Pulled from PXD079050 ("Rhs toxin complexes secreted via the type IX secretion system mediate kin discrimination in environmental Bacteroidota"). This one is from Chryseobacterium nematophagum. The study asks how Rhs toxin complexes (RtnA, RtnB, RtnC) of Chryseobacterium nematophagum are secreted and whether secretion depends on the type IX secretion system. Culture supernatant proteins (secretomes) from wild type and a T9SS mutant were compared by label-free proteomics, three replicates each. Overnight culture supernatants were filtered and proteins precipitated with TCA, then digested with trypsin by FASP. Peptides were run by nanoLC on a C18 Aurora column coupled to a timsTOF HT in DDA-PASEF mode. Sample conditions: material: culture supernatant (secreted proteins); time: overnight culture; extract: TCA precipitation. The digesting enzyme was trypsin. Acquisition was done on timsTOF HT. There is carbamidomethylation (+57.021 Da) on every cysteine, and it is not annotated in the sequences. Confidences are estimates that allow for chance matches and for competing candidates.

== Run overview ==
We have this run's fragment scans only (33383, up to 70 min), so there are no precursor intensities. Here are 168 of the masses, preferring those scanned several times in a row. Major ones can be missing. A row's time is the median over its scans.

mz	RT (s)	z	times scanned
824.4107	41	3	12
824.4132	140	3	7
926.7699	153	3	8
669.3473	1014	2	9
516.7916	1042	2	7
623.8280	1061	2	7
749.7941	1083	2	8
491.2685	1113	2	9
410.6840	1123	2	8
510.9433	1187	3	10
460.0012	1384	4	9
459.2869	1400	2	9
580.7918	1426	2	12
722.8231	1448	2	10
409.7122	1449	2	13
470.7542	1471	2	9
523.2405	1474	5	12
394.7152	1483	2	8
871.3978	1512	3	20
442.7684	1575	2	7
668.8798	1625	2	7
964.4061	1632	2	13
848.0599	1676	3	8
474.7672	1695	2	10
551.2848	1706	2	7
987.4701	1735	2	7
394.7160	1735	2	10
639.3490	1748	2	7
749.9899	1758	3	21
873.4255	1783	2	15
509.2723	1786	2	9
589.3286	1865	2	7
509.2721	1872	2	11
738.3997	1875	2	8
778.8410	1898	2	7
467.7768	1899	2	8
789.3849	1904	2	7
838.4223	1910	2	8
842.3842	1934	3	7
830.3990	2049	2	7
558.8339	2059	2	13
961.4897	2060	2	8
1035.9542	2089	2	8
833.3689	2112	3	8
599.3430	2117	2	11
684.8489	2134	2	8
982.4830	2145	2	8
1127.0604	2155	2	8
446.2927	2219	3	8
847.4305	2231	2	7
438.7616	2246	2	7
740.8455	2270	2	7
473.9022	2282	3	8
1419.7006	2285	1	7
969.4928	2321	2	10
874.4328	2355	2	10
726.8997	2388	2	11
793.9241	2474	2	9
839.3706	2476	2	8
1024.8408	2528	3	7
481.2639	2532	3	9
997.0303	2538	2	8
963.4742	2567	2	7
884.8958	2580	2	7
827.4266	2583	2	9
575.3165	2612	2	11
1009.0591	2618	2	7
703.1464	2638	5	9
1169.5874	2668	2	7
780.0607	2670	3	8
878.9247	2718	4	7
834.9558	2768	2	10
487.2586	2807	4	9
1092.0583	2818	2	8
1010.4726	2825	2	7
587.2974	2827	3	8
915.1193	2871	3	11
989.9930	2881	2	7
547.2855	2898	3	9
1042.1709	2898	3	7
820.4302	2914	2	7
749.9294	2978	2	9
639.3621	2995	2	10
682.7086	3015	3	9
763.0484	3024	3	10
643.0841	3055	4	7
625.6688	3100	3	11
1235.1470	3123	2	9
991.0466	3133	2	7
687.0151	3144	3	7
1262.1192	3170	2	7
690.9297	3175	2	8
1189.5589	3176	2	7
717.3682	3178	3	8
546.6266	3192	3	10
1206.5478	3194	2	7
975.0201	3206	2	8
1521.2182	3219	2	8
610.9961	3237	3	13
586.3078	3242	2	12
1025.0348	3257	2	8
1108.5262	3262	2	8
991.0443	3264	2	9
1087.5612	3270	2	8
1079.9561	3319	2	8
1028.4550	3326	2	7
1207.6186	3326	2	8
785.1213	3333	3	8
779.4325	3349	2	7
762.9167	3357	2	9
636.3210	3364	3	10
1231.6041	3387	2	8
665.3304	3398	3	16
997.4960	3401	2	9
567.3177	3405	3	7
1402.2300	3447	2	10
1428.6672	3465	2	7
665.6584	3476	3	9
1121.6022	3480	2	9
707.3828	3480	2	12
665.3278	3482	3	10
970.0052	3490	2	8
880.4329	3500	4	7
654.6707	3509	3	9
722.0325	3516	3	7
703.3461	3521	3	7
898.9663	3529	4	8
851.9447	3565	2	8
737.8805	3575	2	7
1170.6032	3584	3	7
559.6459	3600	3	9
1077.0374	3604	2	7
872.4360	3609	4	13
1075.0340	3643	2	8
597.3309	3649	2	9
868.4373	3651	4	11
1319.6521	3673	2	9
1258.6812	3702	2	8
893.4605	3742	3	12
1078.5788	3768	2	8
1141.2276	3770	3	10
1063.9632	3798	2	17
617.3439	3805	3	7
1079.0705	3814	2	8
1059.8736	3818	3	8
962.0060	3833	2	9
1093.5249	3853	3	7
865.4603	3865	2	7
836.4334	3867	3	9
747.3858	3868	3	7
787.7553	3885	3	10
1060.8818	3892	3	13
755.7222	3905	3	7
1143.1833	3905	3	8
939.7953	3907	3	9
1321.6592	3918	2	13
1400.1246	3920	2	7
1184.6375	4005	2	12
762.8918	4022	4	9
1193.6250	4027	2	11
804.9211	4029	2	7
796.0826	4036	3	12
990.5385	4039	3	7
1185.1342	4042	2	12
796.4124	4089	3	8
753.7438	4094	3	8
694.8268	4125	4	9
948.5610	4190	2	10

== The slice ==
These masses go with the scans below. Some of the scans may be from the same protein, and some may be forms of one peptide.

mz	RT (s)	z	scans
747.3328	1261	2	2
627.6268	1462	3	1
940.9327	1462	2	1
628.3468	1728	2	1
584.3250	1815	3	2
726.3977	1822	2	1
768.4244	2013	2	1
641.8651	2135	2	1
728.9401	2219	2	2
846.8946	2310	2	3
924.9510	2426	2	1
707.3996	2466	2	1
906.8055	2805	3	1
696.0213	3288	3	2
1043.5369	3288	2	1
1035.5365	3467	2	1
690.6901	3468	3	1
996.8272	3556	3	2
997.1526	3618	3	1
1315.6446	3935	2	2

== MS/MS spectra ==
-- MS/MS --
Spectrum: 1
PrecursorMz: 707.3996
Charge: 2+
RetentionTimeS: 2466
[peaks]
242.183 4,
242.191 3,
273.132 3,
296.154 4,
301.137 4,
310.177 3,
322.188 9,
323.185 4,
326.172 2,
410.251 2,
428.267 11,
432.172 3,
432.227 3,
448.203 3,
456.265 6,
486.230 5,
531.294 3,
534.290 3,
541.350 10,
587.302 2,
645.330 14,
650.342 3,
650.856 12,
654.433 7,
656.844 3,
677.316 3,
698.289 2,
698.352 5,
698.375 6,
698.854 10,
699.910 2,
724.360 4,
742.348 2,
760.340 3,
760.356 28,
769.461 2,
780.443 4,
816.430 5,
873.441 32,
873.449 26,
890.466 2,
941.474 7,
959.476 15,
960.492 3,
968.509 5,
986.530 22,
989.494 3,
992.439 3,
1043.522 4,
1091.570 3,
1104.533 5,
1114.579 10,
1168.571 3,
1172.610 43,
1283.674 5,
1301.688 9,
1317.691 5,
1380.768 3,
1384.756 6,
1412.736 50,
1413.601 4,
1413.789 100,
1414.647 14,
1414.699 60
Annotated peaks: 432.227 = y4, 531.294 = y5, 645.330 = y6, 760.356 = y7, 873.441 = y8, 986.530 = y9, 1172.610 = y10, 650.856 = y11^2+, 242.183 = b2, 428.267 = b3, 541.350 = b4, 654.433 = b5, 769.461 = b6, 742.348 = y7-H2O, 968.509 = y9-H2O, 1283.674 = y11-NH3, 410.251 = b3-H2O, 1413.789 = precursor
Potential peptides:
1) LKWILDNVEGAR (0.99)
From: Glycerol kinase (glpK, A0A3M7TBV5)

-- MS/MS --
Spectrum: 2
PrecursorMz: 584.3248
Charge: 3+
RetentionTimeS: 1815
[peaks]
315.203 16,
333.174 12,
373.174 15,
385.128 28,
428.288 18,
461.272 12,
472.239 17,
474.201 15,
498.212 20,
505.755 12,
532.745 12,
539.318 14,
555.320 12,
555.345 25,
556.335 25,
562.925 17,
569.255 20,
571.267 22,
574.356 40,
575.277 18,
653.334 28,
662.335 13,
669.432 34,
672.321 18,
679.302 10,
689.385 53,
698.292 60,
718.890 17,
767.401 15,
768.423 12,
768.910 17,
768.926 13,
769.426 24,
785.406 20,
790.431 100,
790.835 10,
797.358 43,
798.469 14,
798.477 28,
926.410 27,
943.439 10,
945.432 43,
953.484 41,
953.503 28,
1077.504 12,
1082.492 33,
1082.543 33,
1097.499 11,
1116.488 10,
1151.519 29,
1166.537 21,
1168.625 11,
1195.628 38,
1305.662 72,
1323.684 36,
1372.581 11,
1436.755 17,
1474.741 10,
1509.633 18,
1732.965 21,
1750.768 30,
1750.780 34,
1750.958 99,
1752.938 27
Annotated peaks: 333.174 = y3, 461.272 = y4, 574.356 = y5, 689.385 = y6, 790.431 = y7, 953.503 = y8, 1082.543 = y9, 1195.628 = y10, 1323.684 = y11, 662.335 = y11^2+, 1436.755 = y12, 718.890 = y12^2+, 768.423 = y13^2+, 315.203 = b3, 428.288 = b4, 556.335 = b5, 669.432 = b6, 798.469 = b7, 1305.662 = y11-H2O, 653.334 = y11-H2O^2+, 539.318 = b5-NH3, 1750.958 = precursor, 768.926 = y13^2+ isotope, 769.426 = y13^2+ 2nd isotope
Potential peptides:
1) SKVIQLEYTDLKGEK (0.99)
From: Peptide deformylase-like (D1631_12750, A0A3M7TLM1)

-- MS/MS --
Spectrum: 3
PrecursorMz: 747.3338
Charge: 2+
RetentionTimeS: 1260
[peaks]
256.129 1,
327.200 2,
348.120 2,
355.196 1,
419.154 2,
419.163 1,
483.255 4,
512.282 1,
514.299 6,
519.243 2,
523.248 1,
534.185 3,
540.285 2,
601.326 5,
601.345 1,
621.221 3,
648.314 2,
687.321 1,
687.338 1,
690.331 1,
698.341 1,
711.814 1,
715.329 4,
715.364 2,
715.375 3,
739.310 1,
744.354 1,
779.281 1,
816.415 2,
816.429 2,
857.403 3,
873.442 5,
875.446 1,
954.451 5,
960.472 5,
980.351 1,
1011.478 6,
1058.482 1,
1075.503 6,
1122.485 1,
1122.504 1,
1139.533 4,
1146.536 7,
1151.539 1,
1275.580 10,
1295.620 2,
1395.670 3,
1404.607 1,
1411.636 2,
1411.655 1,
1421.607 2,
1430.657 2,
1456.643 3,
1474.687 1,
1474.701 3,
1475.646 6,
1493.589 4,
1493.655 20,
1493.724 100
Annotated peaks: 514.299 = y4, 601.326 = y5, 715.375 = y6, 816.415 = y7, 873.442 = y8, 960.472 = y9, 1075.503 = y10, 1146.536 = y11, 1275.580 = y12, 711.814 = y13^2+, 348.120 = b3, 419.163 = b4, 534.185 = b5, 621.221 = b6, 779.281 = b8, 980.351 = b10, 698.341 = y6-NH3, 1058.482 = y10-NH3, 1404.607 = y13-H2O, 715.329 = precursor-CH4SO^2+, 1493.655 = precursor
Potential peptides:
1) AM(ox)EADSGTNSPELR (0.99)
From: Glycerol kinase (glpK, A0A3M7TBV5)

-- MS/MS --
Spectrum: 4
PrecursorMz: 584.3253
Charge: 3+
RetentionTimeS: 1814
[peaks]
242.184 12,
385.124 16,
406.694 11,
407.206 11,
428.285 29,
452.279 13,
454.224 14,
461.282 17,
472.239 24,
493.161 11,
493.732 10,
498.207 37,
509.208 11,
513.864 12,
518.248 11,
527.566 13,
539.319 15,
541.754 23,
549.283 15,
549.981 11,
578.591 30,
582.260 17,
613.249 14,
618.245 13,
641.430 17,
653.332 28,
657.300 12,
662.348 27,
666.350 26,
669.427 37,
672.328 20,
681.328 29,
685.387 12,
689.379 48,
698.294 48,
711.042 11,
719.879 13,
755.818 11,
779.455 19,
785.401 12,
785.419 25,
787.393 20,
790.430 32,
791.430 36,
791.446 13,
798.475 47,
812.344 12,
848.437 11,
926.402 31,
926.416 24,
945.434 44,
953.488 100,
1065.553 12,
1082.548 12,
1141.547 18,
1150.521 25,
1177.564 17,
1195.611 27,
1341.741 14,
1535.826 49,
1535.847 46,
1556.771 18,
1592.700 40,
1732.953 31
The same precursor as scan 2 and at about the same time. Recurring here: that scan's b6, b7, y6, y7, y8, y9, y10 and y11^2+.
Annotated peaks: 689.379 = y6, 790.430 = y7, 953.488 = y8, 1082.548 = y9, 1195.611 = y10, 662.348 = y11^2+, 1535.826 = y13, 428.285 = b4, 669.427 = b6, 798.475 = b7, 653.332 = y11-H2O^2+, 539.319 = b5-NH3, 641.430 = a6
Potential peptides:
1) SKVIQLEYTDLKGEK (0.99)
From: Peptide deformylase-like (D1631_12750, A0A3M7TLM1)

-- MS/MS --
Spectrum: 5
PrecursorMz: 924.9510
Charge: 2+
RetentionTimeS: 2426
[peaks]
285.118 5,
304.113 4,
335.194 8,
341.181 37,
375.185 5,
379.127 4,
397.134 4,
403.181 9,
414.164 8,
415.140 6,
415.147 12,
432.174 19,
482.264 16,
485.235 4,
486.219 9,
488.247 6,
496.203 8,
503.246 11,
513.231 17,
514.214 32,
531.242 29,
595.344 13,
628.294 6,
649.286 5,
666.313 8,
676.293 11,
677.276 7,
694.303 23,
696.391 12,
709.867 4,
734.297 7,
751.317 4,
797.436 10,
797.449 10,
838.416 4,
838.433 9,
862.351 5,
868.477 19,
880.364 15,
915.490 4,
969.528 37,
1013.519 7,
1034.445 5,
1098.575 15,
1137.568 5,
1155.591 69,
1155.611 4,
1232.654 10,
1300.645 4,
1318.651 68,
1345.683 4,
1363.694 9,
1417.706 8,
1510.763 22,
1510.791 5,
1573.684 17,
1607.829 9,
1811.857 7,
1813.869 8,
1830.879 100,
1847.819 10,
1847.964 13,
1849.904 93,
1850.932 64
Annotated peaks: 335.194 = y3, 482.264 = y4, 595.344 = y5, 696.391 = y6, 797.436 = y7, 868.477 = y8, 969.528 = y9, 1098.575 = y10, 1155.591 = y11, 1318.651 = y12, 1417.706 = y13, 432.174 = b4, 531.242 = b5, 694.303 = b6, 751.317 = b7, 880.364 = b8, 1137.568 = y11-H2O, 1300.645 = y12-H2O, 285.118 = b3-H2O, 414.164 = b4-H2O, 415.147 = b4-NH3, 513.231 = b5-H2O, 514.214 = b5-NH3, 676.293 = b6-H2O, 677.276 = b6-NH3, 734.297 = b7-NH3, 862.351 = b8-H2O, 1034.445 = b10-H2O, 503.246 = a5, 666.313 = a6, 304.113 = internal-SSE, 375.185 = internal-TATT, 403.181 = internal-SSEV
Potential peptides:
1) QSSEVYGETATTLFSTK (0.99)
From: Glycerol kinase (glpK, A0A3M7TBV5)

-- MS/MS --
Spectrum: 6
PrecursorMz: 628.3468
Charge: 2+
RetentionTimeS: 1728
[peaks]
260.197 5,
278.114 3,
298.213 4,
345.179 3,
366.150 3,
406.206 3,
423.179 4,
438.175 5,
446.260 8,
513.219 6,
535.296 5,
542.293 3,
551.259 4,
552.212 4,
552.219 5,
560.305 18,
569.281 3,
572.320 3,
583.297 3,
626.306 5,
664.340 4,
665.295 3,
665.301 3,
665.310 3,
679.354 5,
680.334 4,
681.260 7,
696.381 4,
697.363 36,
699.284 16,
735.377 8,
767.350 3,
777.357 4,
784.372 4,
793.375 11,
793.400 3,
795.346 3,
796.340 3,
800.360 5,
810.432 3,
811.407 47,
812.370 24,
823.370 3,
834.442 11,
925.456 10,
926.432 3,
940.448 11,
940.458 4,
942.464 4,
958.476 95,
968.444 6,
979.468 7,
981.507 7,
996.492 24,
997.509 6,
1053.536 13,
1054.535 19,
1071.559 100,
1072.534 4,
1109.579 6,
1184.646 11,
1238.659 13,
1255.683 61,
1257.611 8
Annotated peaks: 260.197 = y2, 446.260 = y4, 560.305 = y5, 697.363 = y6, 811.407 = y7, 406.206 = y7^2+, 958.476 = y8, 1071.559 = y9, 1184.646 = y10, 298.213 = b3, 696.381 = b6, 810.432 = b7, 996.492 = b9, 1109.579 = b10, 680.334 = y6-NH3, 940.458 = y8-H2O, 1054.535 = y9-NH3, 542.293 = b5-NH3, 679.354 = b6-NH3, 793.400 = b7-NH3, 979.468 = b9-NH3, 1255.683 = precursor, 366.150 = internal-NHN, 438.175 = internal-HNGE, 513.219 = internal-FNHN
Potential peptides:
1) AILFNHNGEIK (0.99)
From: Glycerol kinase (glpK, A0A3M7TBV5)

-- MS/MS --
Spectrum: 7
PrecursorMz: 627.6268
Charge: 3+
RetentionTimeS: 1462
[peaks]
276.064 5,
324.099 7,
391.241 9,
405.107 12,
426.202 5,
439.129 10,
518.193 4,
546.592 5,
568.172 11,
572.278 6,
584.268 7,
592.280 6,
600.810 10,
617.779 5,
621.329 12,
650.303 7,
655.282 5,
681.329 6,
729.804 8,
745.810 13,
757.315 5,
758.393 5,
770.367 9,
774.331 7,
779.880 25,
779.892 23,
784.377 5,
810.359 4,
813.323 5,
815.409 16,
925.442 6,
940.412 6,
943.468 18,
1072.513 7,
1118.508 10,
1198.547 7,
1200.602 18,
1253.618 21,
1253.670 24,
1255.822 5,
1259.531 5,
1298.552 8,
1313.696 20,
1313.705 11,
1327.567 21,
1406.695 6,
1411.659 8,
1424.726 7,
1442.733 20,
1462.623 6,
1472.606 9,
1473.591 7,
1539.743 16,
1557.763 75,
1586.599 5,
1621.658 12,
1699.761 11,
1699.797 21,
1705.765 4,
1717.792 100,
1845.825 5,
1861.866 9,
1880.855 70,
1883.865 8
Annotated peaks: 391.241 = y3, 621.329 = y5, 758.393 = y6, 815.409 = y7, 943.468 = y8, 1072.513 = y9, 1200.602 = y10, 600.810 = y10^2+, 1313.696 = y11, 1442.733 = y12, 1557.763 = y13, 1717.792 = y14, 324.099 = b2, 439.129 = b3, 568.172 = b4, 745.810 = b12^2+, 1621.658 = b13, 1424.726 = y12-H2O, 1539.743 = y13-H2O, 1699.761 = y14-H2O, 1472.606 = b12-H2O, 1473.591 = b12-NH3, 1880.855 = precursor, 276.064 = internal-CD, 405.107 = internal-CDE, 518.193 = internal-CDEL
Potential peptides:
1) YCDELKEQGHTEMIK (0.99)
From: Glycerol kinase (glpK, A0A3M7TBV5)

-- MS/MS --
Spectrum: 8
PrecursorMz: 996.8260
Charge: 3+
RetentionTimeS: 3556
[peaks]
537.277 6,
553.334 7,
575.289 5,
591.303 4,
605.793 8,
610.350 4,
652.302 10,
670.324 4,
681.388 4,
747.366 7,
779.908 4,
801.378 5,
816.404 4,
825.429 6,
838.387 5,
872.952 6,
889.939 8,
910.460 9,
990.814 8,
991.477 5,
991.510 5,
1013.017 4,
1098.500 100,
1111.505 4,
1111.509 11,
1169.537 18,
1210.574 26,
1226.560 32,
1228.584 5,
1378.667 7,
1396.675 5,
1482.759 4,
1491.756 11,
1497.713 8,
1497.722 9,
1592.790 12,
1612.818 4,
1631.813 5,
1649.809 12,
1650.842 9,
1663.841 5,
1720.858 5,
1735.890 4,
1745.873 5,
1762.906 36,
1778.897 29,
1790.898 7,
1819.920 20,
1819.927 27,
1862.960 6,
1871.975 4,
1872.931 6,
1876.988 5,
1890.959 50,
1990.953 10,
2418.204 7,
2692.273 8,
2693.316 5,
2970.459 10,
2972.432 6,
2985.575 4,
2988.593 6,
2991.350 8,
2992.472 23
Annotated peaks: 537.277 = y4, 652.302 = y5, 838.387 = y6, 1098.500 = y8, 1169.537 = y9, 1226.560 = y10, 670.324 = y11^2+, 1396.675 = y12, 1497.713 = y13, 1778.897 = y16, 889.939 = y16^2+, 1013.017 = y18^2+, 801.378 = b8, 1111.505 = b10, 1210.574 = b11, 605.793 = b11^2+, 1378.667 = b13, 1491.756 = b14, 1592.790 = b15, 1649.809 = b16, 1762.906 = b17, 1819.920 = b18, 910.460 = b18^2+, 1890.959 = b19, 1663.841 = y15-H2O, 1631.813 = b16-H2O, 816.404 = b16-H2O^2+, 1745.873 = b17-NH3, 872.952 = b17-H2O^2+, 1872.931 = b19-H2O, 1862.960 = a19, 990.814 = precursor-H2O^3+, 553.334 = internal-PALTGL
Potential peptides:
1) TEKDNGGVYFVPALTGLGAPYWDQYAR (0.99)
From: Glycerol kinase (glpK, A0A3M7TBV5)

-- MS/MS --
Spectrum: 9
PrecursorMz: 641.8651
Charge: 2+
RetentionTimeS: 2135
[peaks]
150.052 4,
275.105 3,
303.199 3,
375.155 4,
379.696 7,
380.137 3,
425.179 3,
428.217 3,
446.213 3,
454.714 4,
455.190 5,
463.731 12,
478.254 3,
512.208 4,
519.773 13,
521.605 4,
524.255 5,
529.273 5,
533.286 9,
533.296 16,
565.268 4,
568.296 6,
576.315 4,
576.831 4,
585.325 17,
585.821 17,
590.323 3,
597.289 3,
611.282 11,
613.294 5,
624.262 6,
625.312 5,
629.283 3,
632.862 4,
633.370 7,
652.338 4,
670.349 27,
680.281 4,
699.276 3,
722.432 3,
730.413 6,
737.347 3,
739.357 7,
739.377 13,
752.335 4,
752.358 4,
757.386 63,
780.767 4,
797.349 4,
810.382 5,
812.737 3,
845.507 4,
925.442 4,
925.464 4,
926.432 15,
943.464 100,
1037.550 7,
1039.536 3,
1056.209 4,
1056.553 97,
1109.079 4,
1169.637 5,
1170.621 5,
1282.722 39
Annotated peaks: 303.199 = y3, 533.296 = y5, 670.349 = y6, 757.386 = y7, 943.464 = y8, 1056.553 = y9, 1169.637 = y10, 585.325 = y10^2+, 1037.550 = b9, 652.338 = y6-H2O, 739.377 = y7-H2O, 925.442 = y8-H2O, 926.432 = y8-NH3, 463.731 = y8-NH3^2+, 1039.536 = y9-NH3, 519.773 = y9-H2O^2+, 576.315 = y10-H2O^2+, 632.862 = precursor-H2O^2+, 1282.722 = precursor, 425.179 = internal-HTEG, 455.190 = internal-SHTE, 585.821 = y10^2+ isotope
Potential peptides:
1) LLLWSHTEGVK (0.99)
From: Lipocalin-like domain-containing protein (D1632_15895, A0A3M7L8D5)

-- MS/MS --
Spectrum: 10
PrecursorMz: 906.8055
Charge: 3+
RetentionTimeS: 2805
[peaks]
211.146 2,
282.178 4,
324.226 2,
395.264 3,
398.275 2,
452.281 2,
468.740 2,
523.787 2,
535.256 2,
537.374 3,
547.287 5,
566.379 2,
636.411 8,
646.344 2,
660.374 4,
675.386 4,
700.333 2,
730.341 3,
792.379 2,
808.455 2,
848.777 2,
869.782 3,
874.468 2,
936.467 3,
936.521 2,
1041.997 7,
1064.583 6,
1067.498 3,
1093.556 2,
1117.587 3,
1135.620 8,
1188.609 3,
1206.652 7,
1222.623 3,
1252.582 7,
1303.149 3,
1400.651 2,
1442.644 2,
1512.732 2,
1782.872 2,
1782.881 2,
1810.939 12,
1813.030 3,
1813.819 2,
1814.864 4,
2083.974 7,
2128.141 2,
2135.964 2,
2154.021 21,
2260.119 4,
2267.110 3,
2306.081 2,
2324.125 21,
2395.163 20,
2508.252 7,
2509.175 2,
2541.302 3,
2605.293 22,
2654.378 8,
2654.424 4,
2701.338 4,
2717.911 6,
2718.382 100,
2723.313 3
Annotated peaks: 547.287 = y5, 675.386 = y6, 936.467 = y8, 468.740 = y8^2+, 1067.498 = y9, 1252.582 = y11, 700.333 = y12^2+, 1512.732 = y13, 792.379 = y14^2+, 1782.872 = y16, 1041.997 = y19^2+, 2154.021 = y20, 2267.110 = y21, 2324.125 = y22, 2395.163 = y23, 2508.252 = y24, 2605.293 = y25, 1303.149 = y25^2+, 211.146 = b2, 324.226 = b3, 395.264 = b4, 452.281 = b5, 636.411 = b7, 808.455 = b9, 936.521 = b10, 1064.583 = b11, 1135.620 = b12, 1206.652 = b13, 2135.964 = y20-H2O, 2260.119 = y22-CH4SO, 2306.081 = y22-H2O, 2541.302 = y25-CH4SO, 1117.587 = b12-H2O, 2718.382 = precursor
Potential peptides:
1) IPIAGIAGDQQAALFGQMCTKPGM(ox)VK (0.99)
From: Glycerol kinase (glpK, A0A3M7TBV5)

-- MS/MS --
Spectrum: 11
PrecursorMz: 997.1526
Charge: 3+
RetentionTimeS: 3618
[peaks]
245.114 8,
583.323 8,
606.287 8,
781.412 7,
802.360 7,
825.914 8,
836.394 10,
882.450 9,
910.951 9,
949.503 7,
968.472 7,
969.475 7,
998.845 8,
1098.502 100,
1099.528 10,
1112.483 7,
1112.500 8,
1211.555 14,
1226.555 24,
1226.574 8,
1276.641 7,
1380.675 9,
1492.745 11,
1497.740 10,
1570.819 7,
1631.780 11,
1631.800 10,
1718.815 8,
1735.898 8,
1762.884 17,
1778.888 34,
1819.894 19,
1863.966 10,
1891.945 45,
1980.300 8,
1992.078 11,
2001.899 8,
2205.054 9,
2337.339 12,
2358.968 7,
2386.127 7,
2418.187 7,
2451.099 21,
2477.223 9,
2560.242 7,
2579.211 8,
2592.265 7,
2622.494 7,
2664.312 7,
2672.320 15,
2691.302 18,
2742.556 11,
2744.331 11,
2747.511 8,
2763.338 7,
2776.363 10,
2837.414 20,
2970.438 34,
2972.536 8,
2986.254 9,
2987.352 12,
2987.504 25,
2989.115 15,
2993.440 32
Against scan 8, this peptide measures about 0.98 Da heavier. The peaks in common include that scan's y8, y10, y13 and y16. Moved by the same mass, divided by the ion's charge: that scan's b8 to 802.360, b10 to 1112.483, b11 to 1211.555, b11^2+ to 606.287, b14 to 1492.745.
Annotated peaks: 1098.502 = y8, 1226.555 = y10, 1497.740 = y13, 1778.888 = y16, 802.360 = b8, 1112.483 = b10, 1211.555 = b11, 606.287 = b11^2+, 1492.745 = b14, 825.914 = b16^2+, 882.450 = b17^2+, 910.951 = b18^2+, 1891.945 = b19, 2744.331 = b25
Potential peptides:
1) TEKDN(deam)GGVYFVPALTGLGAPYWDQYAR (0.80)
From: Glycerol kinase (glpK, A0A3M7TBV5), if the peptide is right

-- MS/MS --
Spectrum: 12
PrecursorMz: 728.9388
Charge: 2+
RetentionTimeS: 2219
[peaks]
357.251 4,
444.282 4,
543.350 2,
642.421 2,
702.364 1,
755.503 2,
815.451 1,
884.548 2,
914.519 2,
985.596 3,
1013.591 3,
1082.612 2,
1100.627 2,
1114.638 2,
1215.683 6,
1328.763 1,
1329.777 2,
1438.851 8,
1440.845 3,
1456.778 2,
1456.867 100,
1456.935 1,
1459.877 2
Annotated peaks: 357.251 = y3, 444.282 = y4, 543.350 = y5, 642.421 = y6, 755.503 = y7, 884.548 = y8, 985.596 = y9, 1114.638 = y10, 1215.683 = y11, 1328.763 = y12, 702.364 = b6, 815.451 = b7, 914.519 = b8, 1013.591 = b9, 1100.627 = b10, 1082.612 = b10-H2O, 1456.867 = precursor, 1329.777 = y12 isotope
Potential peptides:
1) KLTETELVVSPLK (0.99)
From: Lipocalin-like domain-containing protein (D1632_15895, A0A3M7L8D5)

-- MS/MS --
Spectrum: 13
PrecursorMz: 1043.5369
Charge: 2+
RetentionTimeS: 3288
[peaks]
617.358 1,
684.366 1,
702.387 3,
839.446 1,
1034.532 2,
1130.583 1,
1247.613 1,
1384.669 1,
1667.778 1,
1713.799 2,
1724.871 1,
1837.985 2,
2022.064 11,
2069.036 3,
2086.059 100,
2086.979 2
Annotated peaks: 617.358 = y5, 1247.613 = y10, 1384.669 = y11, 1724.871 = y14, 1837.985 = y15, 702.387 = b6, 839.446 = b7, 1713.799 = b14, 684.366 = b6-H2O, 1034.532 = precursor-H2O^2+, 2086.059 = precursor
Potential peptides:
1) TM(ox)LLNIHSLEWDEDLLK (0.90)
From: Glycerol kinase (glpK, A0A3M7TBV5)

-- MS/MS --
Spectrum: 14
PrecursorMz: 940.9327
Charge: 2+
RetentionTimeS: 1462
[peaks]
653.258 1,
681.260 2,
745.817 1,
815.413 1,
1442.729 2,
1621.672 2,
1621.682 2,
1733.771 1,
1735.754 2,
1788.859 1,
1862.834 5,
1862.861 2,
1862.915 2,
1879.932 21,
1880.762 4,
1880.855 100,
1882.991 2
The same neutral mass as scan 7, in a different charge state and at about the same time. Shared peaks include scan 7's b12^2+, b13, y7 and y12.
Annotated peaks: 815.413 = y7, 1442.729 = y12, 681.260 = b5, 745.817 = b12^2+, 1621.672 = b13, 1880.855 = precursor
Potential peptides:
1) YCDELKEQGHTEMIK (0.90)
From: Glycerol kinase (glpK, A0A3M7TBV5)

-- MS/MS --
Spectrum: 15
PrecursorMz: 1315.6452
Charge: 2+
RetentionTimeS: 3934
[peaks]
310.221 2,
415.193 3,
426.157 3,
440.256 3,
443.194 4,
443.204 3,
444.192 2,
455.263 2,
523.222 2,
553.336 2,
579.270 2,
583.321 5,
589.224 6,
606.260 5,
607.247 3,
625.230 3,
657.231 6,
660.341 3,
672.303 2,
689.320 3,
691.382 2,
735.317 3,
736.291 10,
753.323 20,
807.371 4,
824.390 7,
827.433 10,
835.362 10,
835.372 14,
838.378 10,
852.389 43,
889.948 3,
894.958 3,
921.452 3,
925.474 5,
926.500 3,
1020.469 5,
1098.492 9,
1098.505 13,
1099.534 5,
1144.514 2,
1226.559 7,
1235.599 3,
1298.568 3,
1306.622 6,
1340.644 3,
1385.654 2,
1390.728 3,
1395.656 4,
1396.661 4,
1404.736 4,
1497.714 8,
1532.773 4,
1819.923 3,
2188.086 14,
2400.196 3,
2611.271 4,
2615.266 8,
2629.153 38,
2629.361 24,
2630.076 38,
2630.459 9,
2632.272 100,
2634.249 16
Compared with scan 8, this peptide measures about 358.18 Da lighter. The peaks in common include scan 8's y6, y8, y10, y12, y13 and y16^2+. Moved by the same mass: that scan's b8 to 443.194 (b5 here), b10 to 753.323 (b7 here), b11 to 852.389 (b8 here), b13 to 1020.469 (b10 here), b17 to 1404.736 (b14 here).
Annotated peaks: 838.378 = y6, 1098.505 = y8, 1226.559 = y10, 1396.661 = y12, 1497.714 = y13, 889.948 = y16^2+, 2188.086 = y19, 443.194 = b5, 606.260 = b6, 753.323 = b7, 852.389 = b8, 1020.469 = b10, 1404.736 = b14, 1532.773 = b16, 426.157 = b5-NH3, 589.224 = b6-NH3, 735.317 = b7-H2O, 736.291 = b7-NH3, 835.362 = b8-NH3, 415.193 = a5, 824.390 = a8, 1306.622 = precursor-H2O^2+, 553.336 = internal-PALTGL
Potential peptides:
1) DNGGVYFVPALTGLGAPYWDQYAR (0.90)
From: Glycerol kinase (glpK, A0A3M7TBV5)

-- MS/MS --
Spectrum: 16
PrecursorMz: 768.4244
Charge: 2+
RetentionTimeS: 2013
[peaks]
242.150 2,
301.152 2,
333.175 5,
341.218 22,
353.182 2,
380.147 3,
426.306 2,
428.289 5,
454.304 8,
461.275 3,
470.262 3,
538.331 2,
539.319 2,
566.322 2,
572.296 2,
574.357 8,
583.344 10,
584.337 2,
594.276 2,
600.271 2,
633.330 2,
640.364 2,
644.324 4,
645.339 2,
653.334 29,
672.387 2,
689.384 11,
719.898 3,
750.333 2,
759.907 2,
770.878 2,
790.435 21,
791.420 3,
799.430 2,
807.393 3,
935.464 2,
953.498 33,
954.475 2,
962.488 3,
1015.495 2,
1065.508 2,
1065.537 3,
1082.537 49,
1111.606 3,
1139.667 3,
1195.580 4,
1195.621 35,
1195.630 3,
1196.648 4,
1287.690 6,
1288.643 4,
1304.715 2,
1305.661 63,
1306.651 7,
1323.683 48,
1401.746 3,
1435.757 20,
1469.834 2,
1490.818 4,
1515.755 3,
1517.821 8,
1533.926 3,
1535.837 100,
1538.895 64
Compared with scan 2, the neutral mass is about 215.12 Da lighter. Recurring here: that scan's y4, y5, y6, y7, y8, y9, y10 and y11. Moved by the same mass: scan 2's b5 to 341.218 (b3 here), b6 to 454.304 (b4 here), b7 to 583.344 (b5 here).
Annotated peaks: 333.175 = y3, 461.275 = y4, 574.357 = y5, 689.384 = y6, 790.435 = y7, 953.498 = y8, 1082.537 = y9, 1195.621 = y10, 1323.683 = y11, 341.218 = b3, 454.304 = b4, 583.344 = b5, 962.488 = b8, 1065.508 = y9-NH3, 1305.661 = y11-H2O, 1306.651 = y11-NH3, 653.334 = y11-H2O^2+, 566.322 = b5-NH3, 426.306 = a4, 759.907 = precursor-NH3^2+, 1535.837 = precursor, 242.150 = internal-IQ, 380.147 = internal-YTD
Potential peptides:
1) VIQLEYTDLKGEK (0.99)
From: Peptide deformylase-like (D1631_12750, A0A3M7TLM1)

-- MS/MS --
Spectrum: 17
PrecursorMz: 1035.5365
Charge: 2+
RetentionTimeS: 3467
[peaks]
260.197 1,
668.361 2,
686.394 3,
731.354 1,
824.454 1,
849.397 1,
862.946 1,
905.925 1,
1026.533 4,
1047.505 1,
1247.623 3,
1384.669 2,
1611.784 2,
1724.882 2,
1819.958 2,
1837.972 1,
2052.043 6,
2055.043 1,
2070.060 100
Against scan 13, this peptide measures about 16.00 Da lighter. Shared peaks include scan 13's y10, y11, y14 and y15. Moved by the same mass: scan 13's b6 to 686.394.
Annotated peaks: 260.197 = y2, 1047.505 = y8, 1247.623 = y10, 1384.669 = y11, 1611.784 = y13, 1724.882 = y14, 862.946 = y14^2+, 1837.972 = y15, 686.394 = b6, 849.397 = b14^2+, 905.925 = b15^2+, 1819.958 = y15-H2O, 1026.533 = precursor-H2O^2+, 2070.060 = precursor
Potential peptides:
1) TMLLNIHSLEWDEDLLK (0.99)
From: Glycerol kinase (glpK, A0A3M7TBV5)

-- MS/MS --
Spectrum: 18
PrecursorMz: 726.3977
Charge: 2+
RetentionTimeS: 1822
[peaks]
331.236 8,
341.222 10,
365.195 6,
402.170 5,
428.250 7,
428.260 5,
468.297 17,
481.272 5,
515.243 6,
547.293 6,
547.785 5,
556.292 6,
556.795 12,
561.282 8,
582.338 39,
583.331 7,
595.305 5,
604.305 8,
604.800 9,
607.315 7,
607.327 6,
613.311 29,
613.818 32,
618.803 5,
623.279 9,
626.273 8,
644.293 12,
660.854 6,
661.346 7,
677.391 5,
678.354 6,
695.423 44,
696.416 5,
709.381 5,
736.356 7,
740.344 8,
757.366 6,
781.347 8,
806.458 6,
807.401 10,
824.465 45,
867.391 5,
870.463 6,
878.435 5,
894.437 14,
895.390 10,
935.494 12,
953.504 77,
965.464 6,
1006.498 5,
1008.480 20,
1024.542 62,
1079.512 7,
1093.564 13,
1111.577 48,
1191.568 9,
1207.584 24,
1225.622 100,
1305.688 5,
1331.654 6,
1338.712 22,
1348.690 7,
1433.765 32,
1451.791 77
Annotated peaks: 331.236 = y3, 468.297 = y4, 582.338 = y5, 695.423 = y6, 824.465 = y7, 953.504 = y8, 1024.542 = y9, 1111.577 = y10, 556.292 = y10^2+, 1225.622 = y11, 613.311 = y11^2+, 1338.712 = y12, 341.222 = b3, 428.250 = b4, 757.366 = b7, 870.463 = b8, 561.282 = b10^2+, 1305.688 = b12, 806.458 = y7-H2O, 935.494 = y8-H2O, 1093.564 = y10-H2O, 547.293 = y10-H2O^2+, 547.785 = y10-NH3^2+, 1207.584 = y11-H2O, 604.305 = y11-H2O^2+, 604.800 = y11-NH3^2+, 660.854 = y12-H2O^2+, 661.346 = y12-NH3^2+, 481.272 = b5-H2O, 740.344 = b7-NH3, 1451.791 = precursor, 365.195 = internal-INH, 613.818 = y11^2+ isotope
Potential peptides:
1) LINSAEEINHLAK (0.99)
From: Glycerol kinase (glpK, A0A3M7TBV5)

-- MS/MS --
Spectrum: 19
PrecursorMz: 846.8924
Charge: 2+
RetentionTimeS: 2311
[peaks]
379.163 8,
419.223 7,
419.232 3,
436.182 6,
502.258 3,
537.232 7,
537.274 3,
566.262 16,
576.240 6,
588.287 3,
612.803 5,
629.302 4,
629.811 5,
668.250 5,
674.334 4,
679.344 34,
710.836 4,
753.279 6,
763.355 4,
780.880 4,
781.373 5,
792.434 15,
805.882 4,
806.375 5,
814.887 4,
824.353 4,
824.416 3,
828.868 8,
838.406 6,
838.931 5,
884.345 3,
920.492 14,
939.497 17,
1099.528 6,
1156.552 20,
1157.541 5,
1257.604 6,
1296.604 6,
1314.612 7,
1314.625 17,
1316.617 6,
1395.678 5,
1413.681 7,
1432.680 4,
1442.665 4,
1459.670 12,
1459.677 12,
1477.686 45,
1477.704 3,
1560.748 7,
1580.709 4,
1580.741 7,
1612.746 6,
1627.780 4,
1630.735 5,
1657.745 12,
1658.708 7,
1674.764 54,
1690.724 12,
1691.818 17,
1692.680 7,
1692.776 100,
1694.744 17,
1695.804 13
Annotated peaks: 419.223 = y4, 566.262 = y5, 679.344 = y6, 792.434 = y7, 939.497 = y8, 1099.528 = y9, 1156.552 = y10, 1257.604 = y11, 629.302 = y11^2+, 1314.612 = y12, 1477.686 = y13, 379.163 = b3, 436.182 = b4, 537.232 = b5, 1296.604 = y12-H2O, 1413.681 = y13-CH4SO, 1459.670 = y13-H2O, 576.240 = b6-H2O, 814.887 = precursor-CH4SO^2+, 1692.776 = precursor
Potential peptides:
1) NTYGTGCFLLM(ox)NTGK (0.99)
From: Glycerol kinase (glpK, A0A3M7TBV5)

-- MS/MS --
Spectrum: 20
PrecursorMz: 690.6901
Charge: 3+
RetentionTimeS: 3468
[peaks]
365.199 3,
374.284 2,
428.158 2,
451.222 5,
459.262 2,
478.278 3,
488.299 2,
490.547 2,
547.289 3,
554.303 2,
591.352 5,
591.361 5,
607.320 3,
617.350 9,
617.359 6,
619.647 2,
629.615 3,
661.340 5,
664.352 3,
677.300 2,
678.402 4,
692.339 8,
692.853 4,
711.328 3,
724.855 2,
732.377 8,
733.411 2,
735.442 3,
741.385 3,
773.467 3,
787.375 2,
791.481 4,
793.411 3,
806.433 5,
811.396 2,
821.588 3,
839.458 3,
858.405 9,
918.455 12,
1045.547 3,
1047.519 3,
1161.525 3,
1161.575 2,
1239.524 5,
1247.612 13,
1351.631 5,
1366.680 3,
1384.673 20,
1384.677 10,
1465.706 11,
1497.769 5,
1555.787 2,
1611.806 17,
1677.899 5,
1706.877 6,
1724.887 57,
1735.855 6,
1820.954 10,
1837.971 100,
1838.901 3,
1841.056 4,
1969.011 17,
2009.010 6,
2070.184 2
The same neutral mass as scan 17, at another charge and at about the same time. Shared peaks include scan 17's y10, y11, y13, y14 and y15.
Annotated peaks: 617.350 = y5, 732.377 = y6, 918.455 = y7, 1247.612 = y10, 1384.673 = y11, 1497.769 = y12, 1611.806 = y13, 1724.887 = y14, 1837.971 = y15, 1969.011 = y16, 459.262 = b4, 451.222 = y7-NH3^2+, 1366.680 = y11-H2O, 1706.877 = y14-H2O, 1820.954 = y15-NH3, 806.433 = b7-NH3, 661.340 = b11-NH3^2+, 478.278 = internal-LNIH
Potential peptides:
1) TMLLNIHSLEWDEDLLK (0.99)
From: Glycerol kinase (glpK, A0A3M7TBV5)

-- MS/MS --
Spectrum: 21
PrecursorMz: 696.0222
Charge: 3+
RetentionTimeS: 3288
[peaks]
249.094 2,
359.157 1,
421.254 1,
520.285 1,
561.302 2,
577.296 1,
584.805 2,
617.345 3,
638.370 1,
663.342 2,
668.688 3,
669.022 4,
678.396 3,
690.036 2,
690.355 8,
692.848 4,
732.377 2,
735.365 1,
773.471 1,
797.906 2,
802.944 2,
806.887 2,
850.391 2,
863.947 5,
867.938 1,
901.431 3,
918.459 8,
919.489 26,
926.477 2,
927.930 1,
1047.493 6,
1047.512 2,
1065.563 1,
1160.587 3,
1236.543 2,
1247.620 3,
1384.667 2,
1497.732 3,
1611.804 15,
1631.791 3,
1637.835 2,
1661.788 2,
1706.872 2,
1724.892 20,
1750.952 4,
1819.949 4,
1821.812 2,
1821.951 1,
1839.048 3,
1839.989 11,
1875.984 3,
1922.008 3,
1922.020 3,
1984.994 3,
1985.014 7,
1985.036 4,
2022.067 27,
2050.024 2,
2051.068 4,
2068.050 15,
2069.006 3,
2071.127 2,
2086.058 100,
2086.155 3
Same neutral mass as scan 13, in a different charge state and at about the same time. Shared peaks include that scan's y5, y10, y11 and y14.
Annotated peaks: 617.345 = y5, 732.377 = y6, 918.459 = y7, 1047.493 = y8, 1160.587 = y9, 1247.620 = y10, 1384.667 = y11, 692.848 = y11^2+, 1611.804 = y13, 1724.892 = y14, 919.489 = y15^2+, 1985.014 = y16, 249.094 = b2, 926.477 = b8, 520.285 = b9^2+, 584.805 = b10^2+, 735.365 = b12^2+, 901.431 = y7-NH3, 1706.872 = y14-H2O, 1819.949 = y15-H2O, 690.355 = precursor-NH3^3+, 2086.058 = precursor
Potential peptides:
1) TM(ox)LLNIHSLEWDEDLLK (0.99)
From: Glycerol kinase (glpK, A0A3M7TBV5)

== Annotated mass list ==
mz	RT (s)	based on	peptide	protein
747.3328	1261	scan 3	AM(ox)EADSGTNSPELR	glpK
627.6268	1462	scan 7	YCDELKEQGHTEMIK	glpK
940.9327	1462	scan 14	YCDELKEQGHTEMIK	glpK
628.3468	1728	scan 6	AILFNHNGEIK	glpK
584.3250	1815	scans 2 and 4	SKVIQLEYTDLKGEK	Peptide deformylase-like (A0A3M7TLM1)
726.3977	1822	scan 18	LINSAEEINHLAK	glpK
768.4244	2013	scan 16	VIQLEYTDLKGEK	Peptide deformylase-like (A0A3M7TLM1)
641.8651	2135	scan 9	LLLWSHTEGVK	Lipocalin-like domain-containing protein (A0A3M7L8D5)
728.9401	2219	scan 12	KLTETELVVSPLK	Lipocalin-like domain-containing protein (A0A3M7L8D5)
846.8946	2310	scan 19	NTYGTGCFLLM(ox)NTGK	glpK
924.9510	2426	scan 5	QSSEVYGETATTLFSTK	glpK
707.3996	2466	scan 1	LKWILDNVEGAR	glpK
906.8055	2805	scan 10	IPIAGIAGDQQAALFGQMCTKPGM(ox)VK	glpK
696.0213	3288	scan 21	TM(ox)LLNIHSLEWDEDLLK	glpK
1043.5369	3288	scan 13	TM(ox)LLNIHSLEWDEDLLK	glpK
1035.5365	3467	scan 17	TMLLNIHSLEWDEDLLK	glpK
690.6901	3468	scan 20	TMLLNIHSLEWDEDLLK	glpK
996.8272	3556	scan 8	TEKDNGGVYFVPALTGLGAPYWDQYAR	glpK
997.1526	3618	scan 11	TEKDN(deam)GGVYFVPALTGLGAPYWDQYAR (uncertain)	glpK, if the peptide is right
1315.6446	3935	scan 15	DNGGVYFVPALTGLGAPYWDQYAR	glpK

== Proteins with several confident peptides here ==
- Scans 1, 3, 5, 6, 7, 8, 10, 13, 14, 15, 17, 18, 19, 20 and 21: 11 peptides of Glycerol kinase (glpK, A0A3M7TBV5). These scans cover residues 18-28, 111-125, 141-152, 189-205, 219-276, 321-360 and 393-406 of its 498 residues. Scan 11 may belong here too.
- Scans 2, 4 and 16: 2 peptides of Peptide deformylase-like (D1631_12750, A0A3M7TLM1). These scans cover residues 144-158 of its 209 residues.
- Scans 9 and 12: 2 peptides of Lipocalin-like domain-containing protein (D1632_15895, A0A3M7L8D5). These scans cover residues 94-104 and 117-129 of its 142 residues.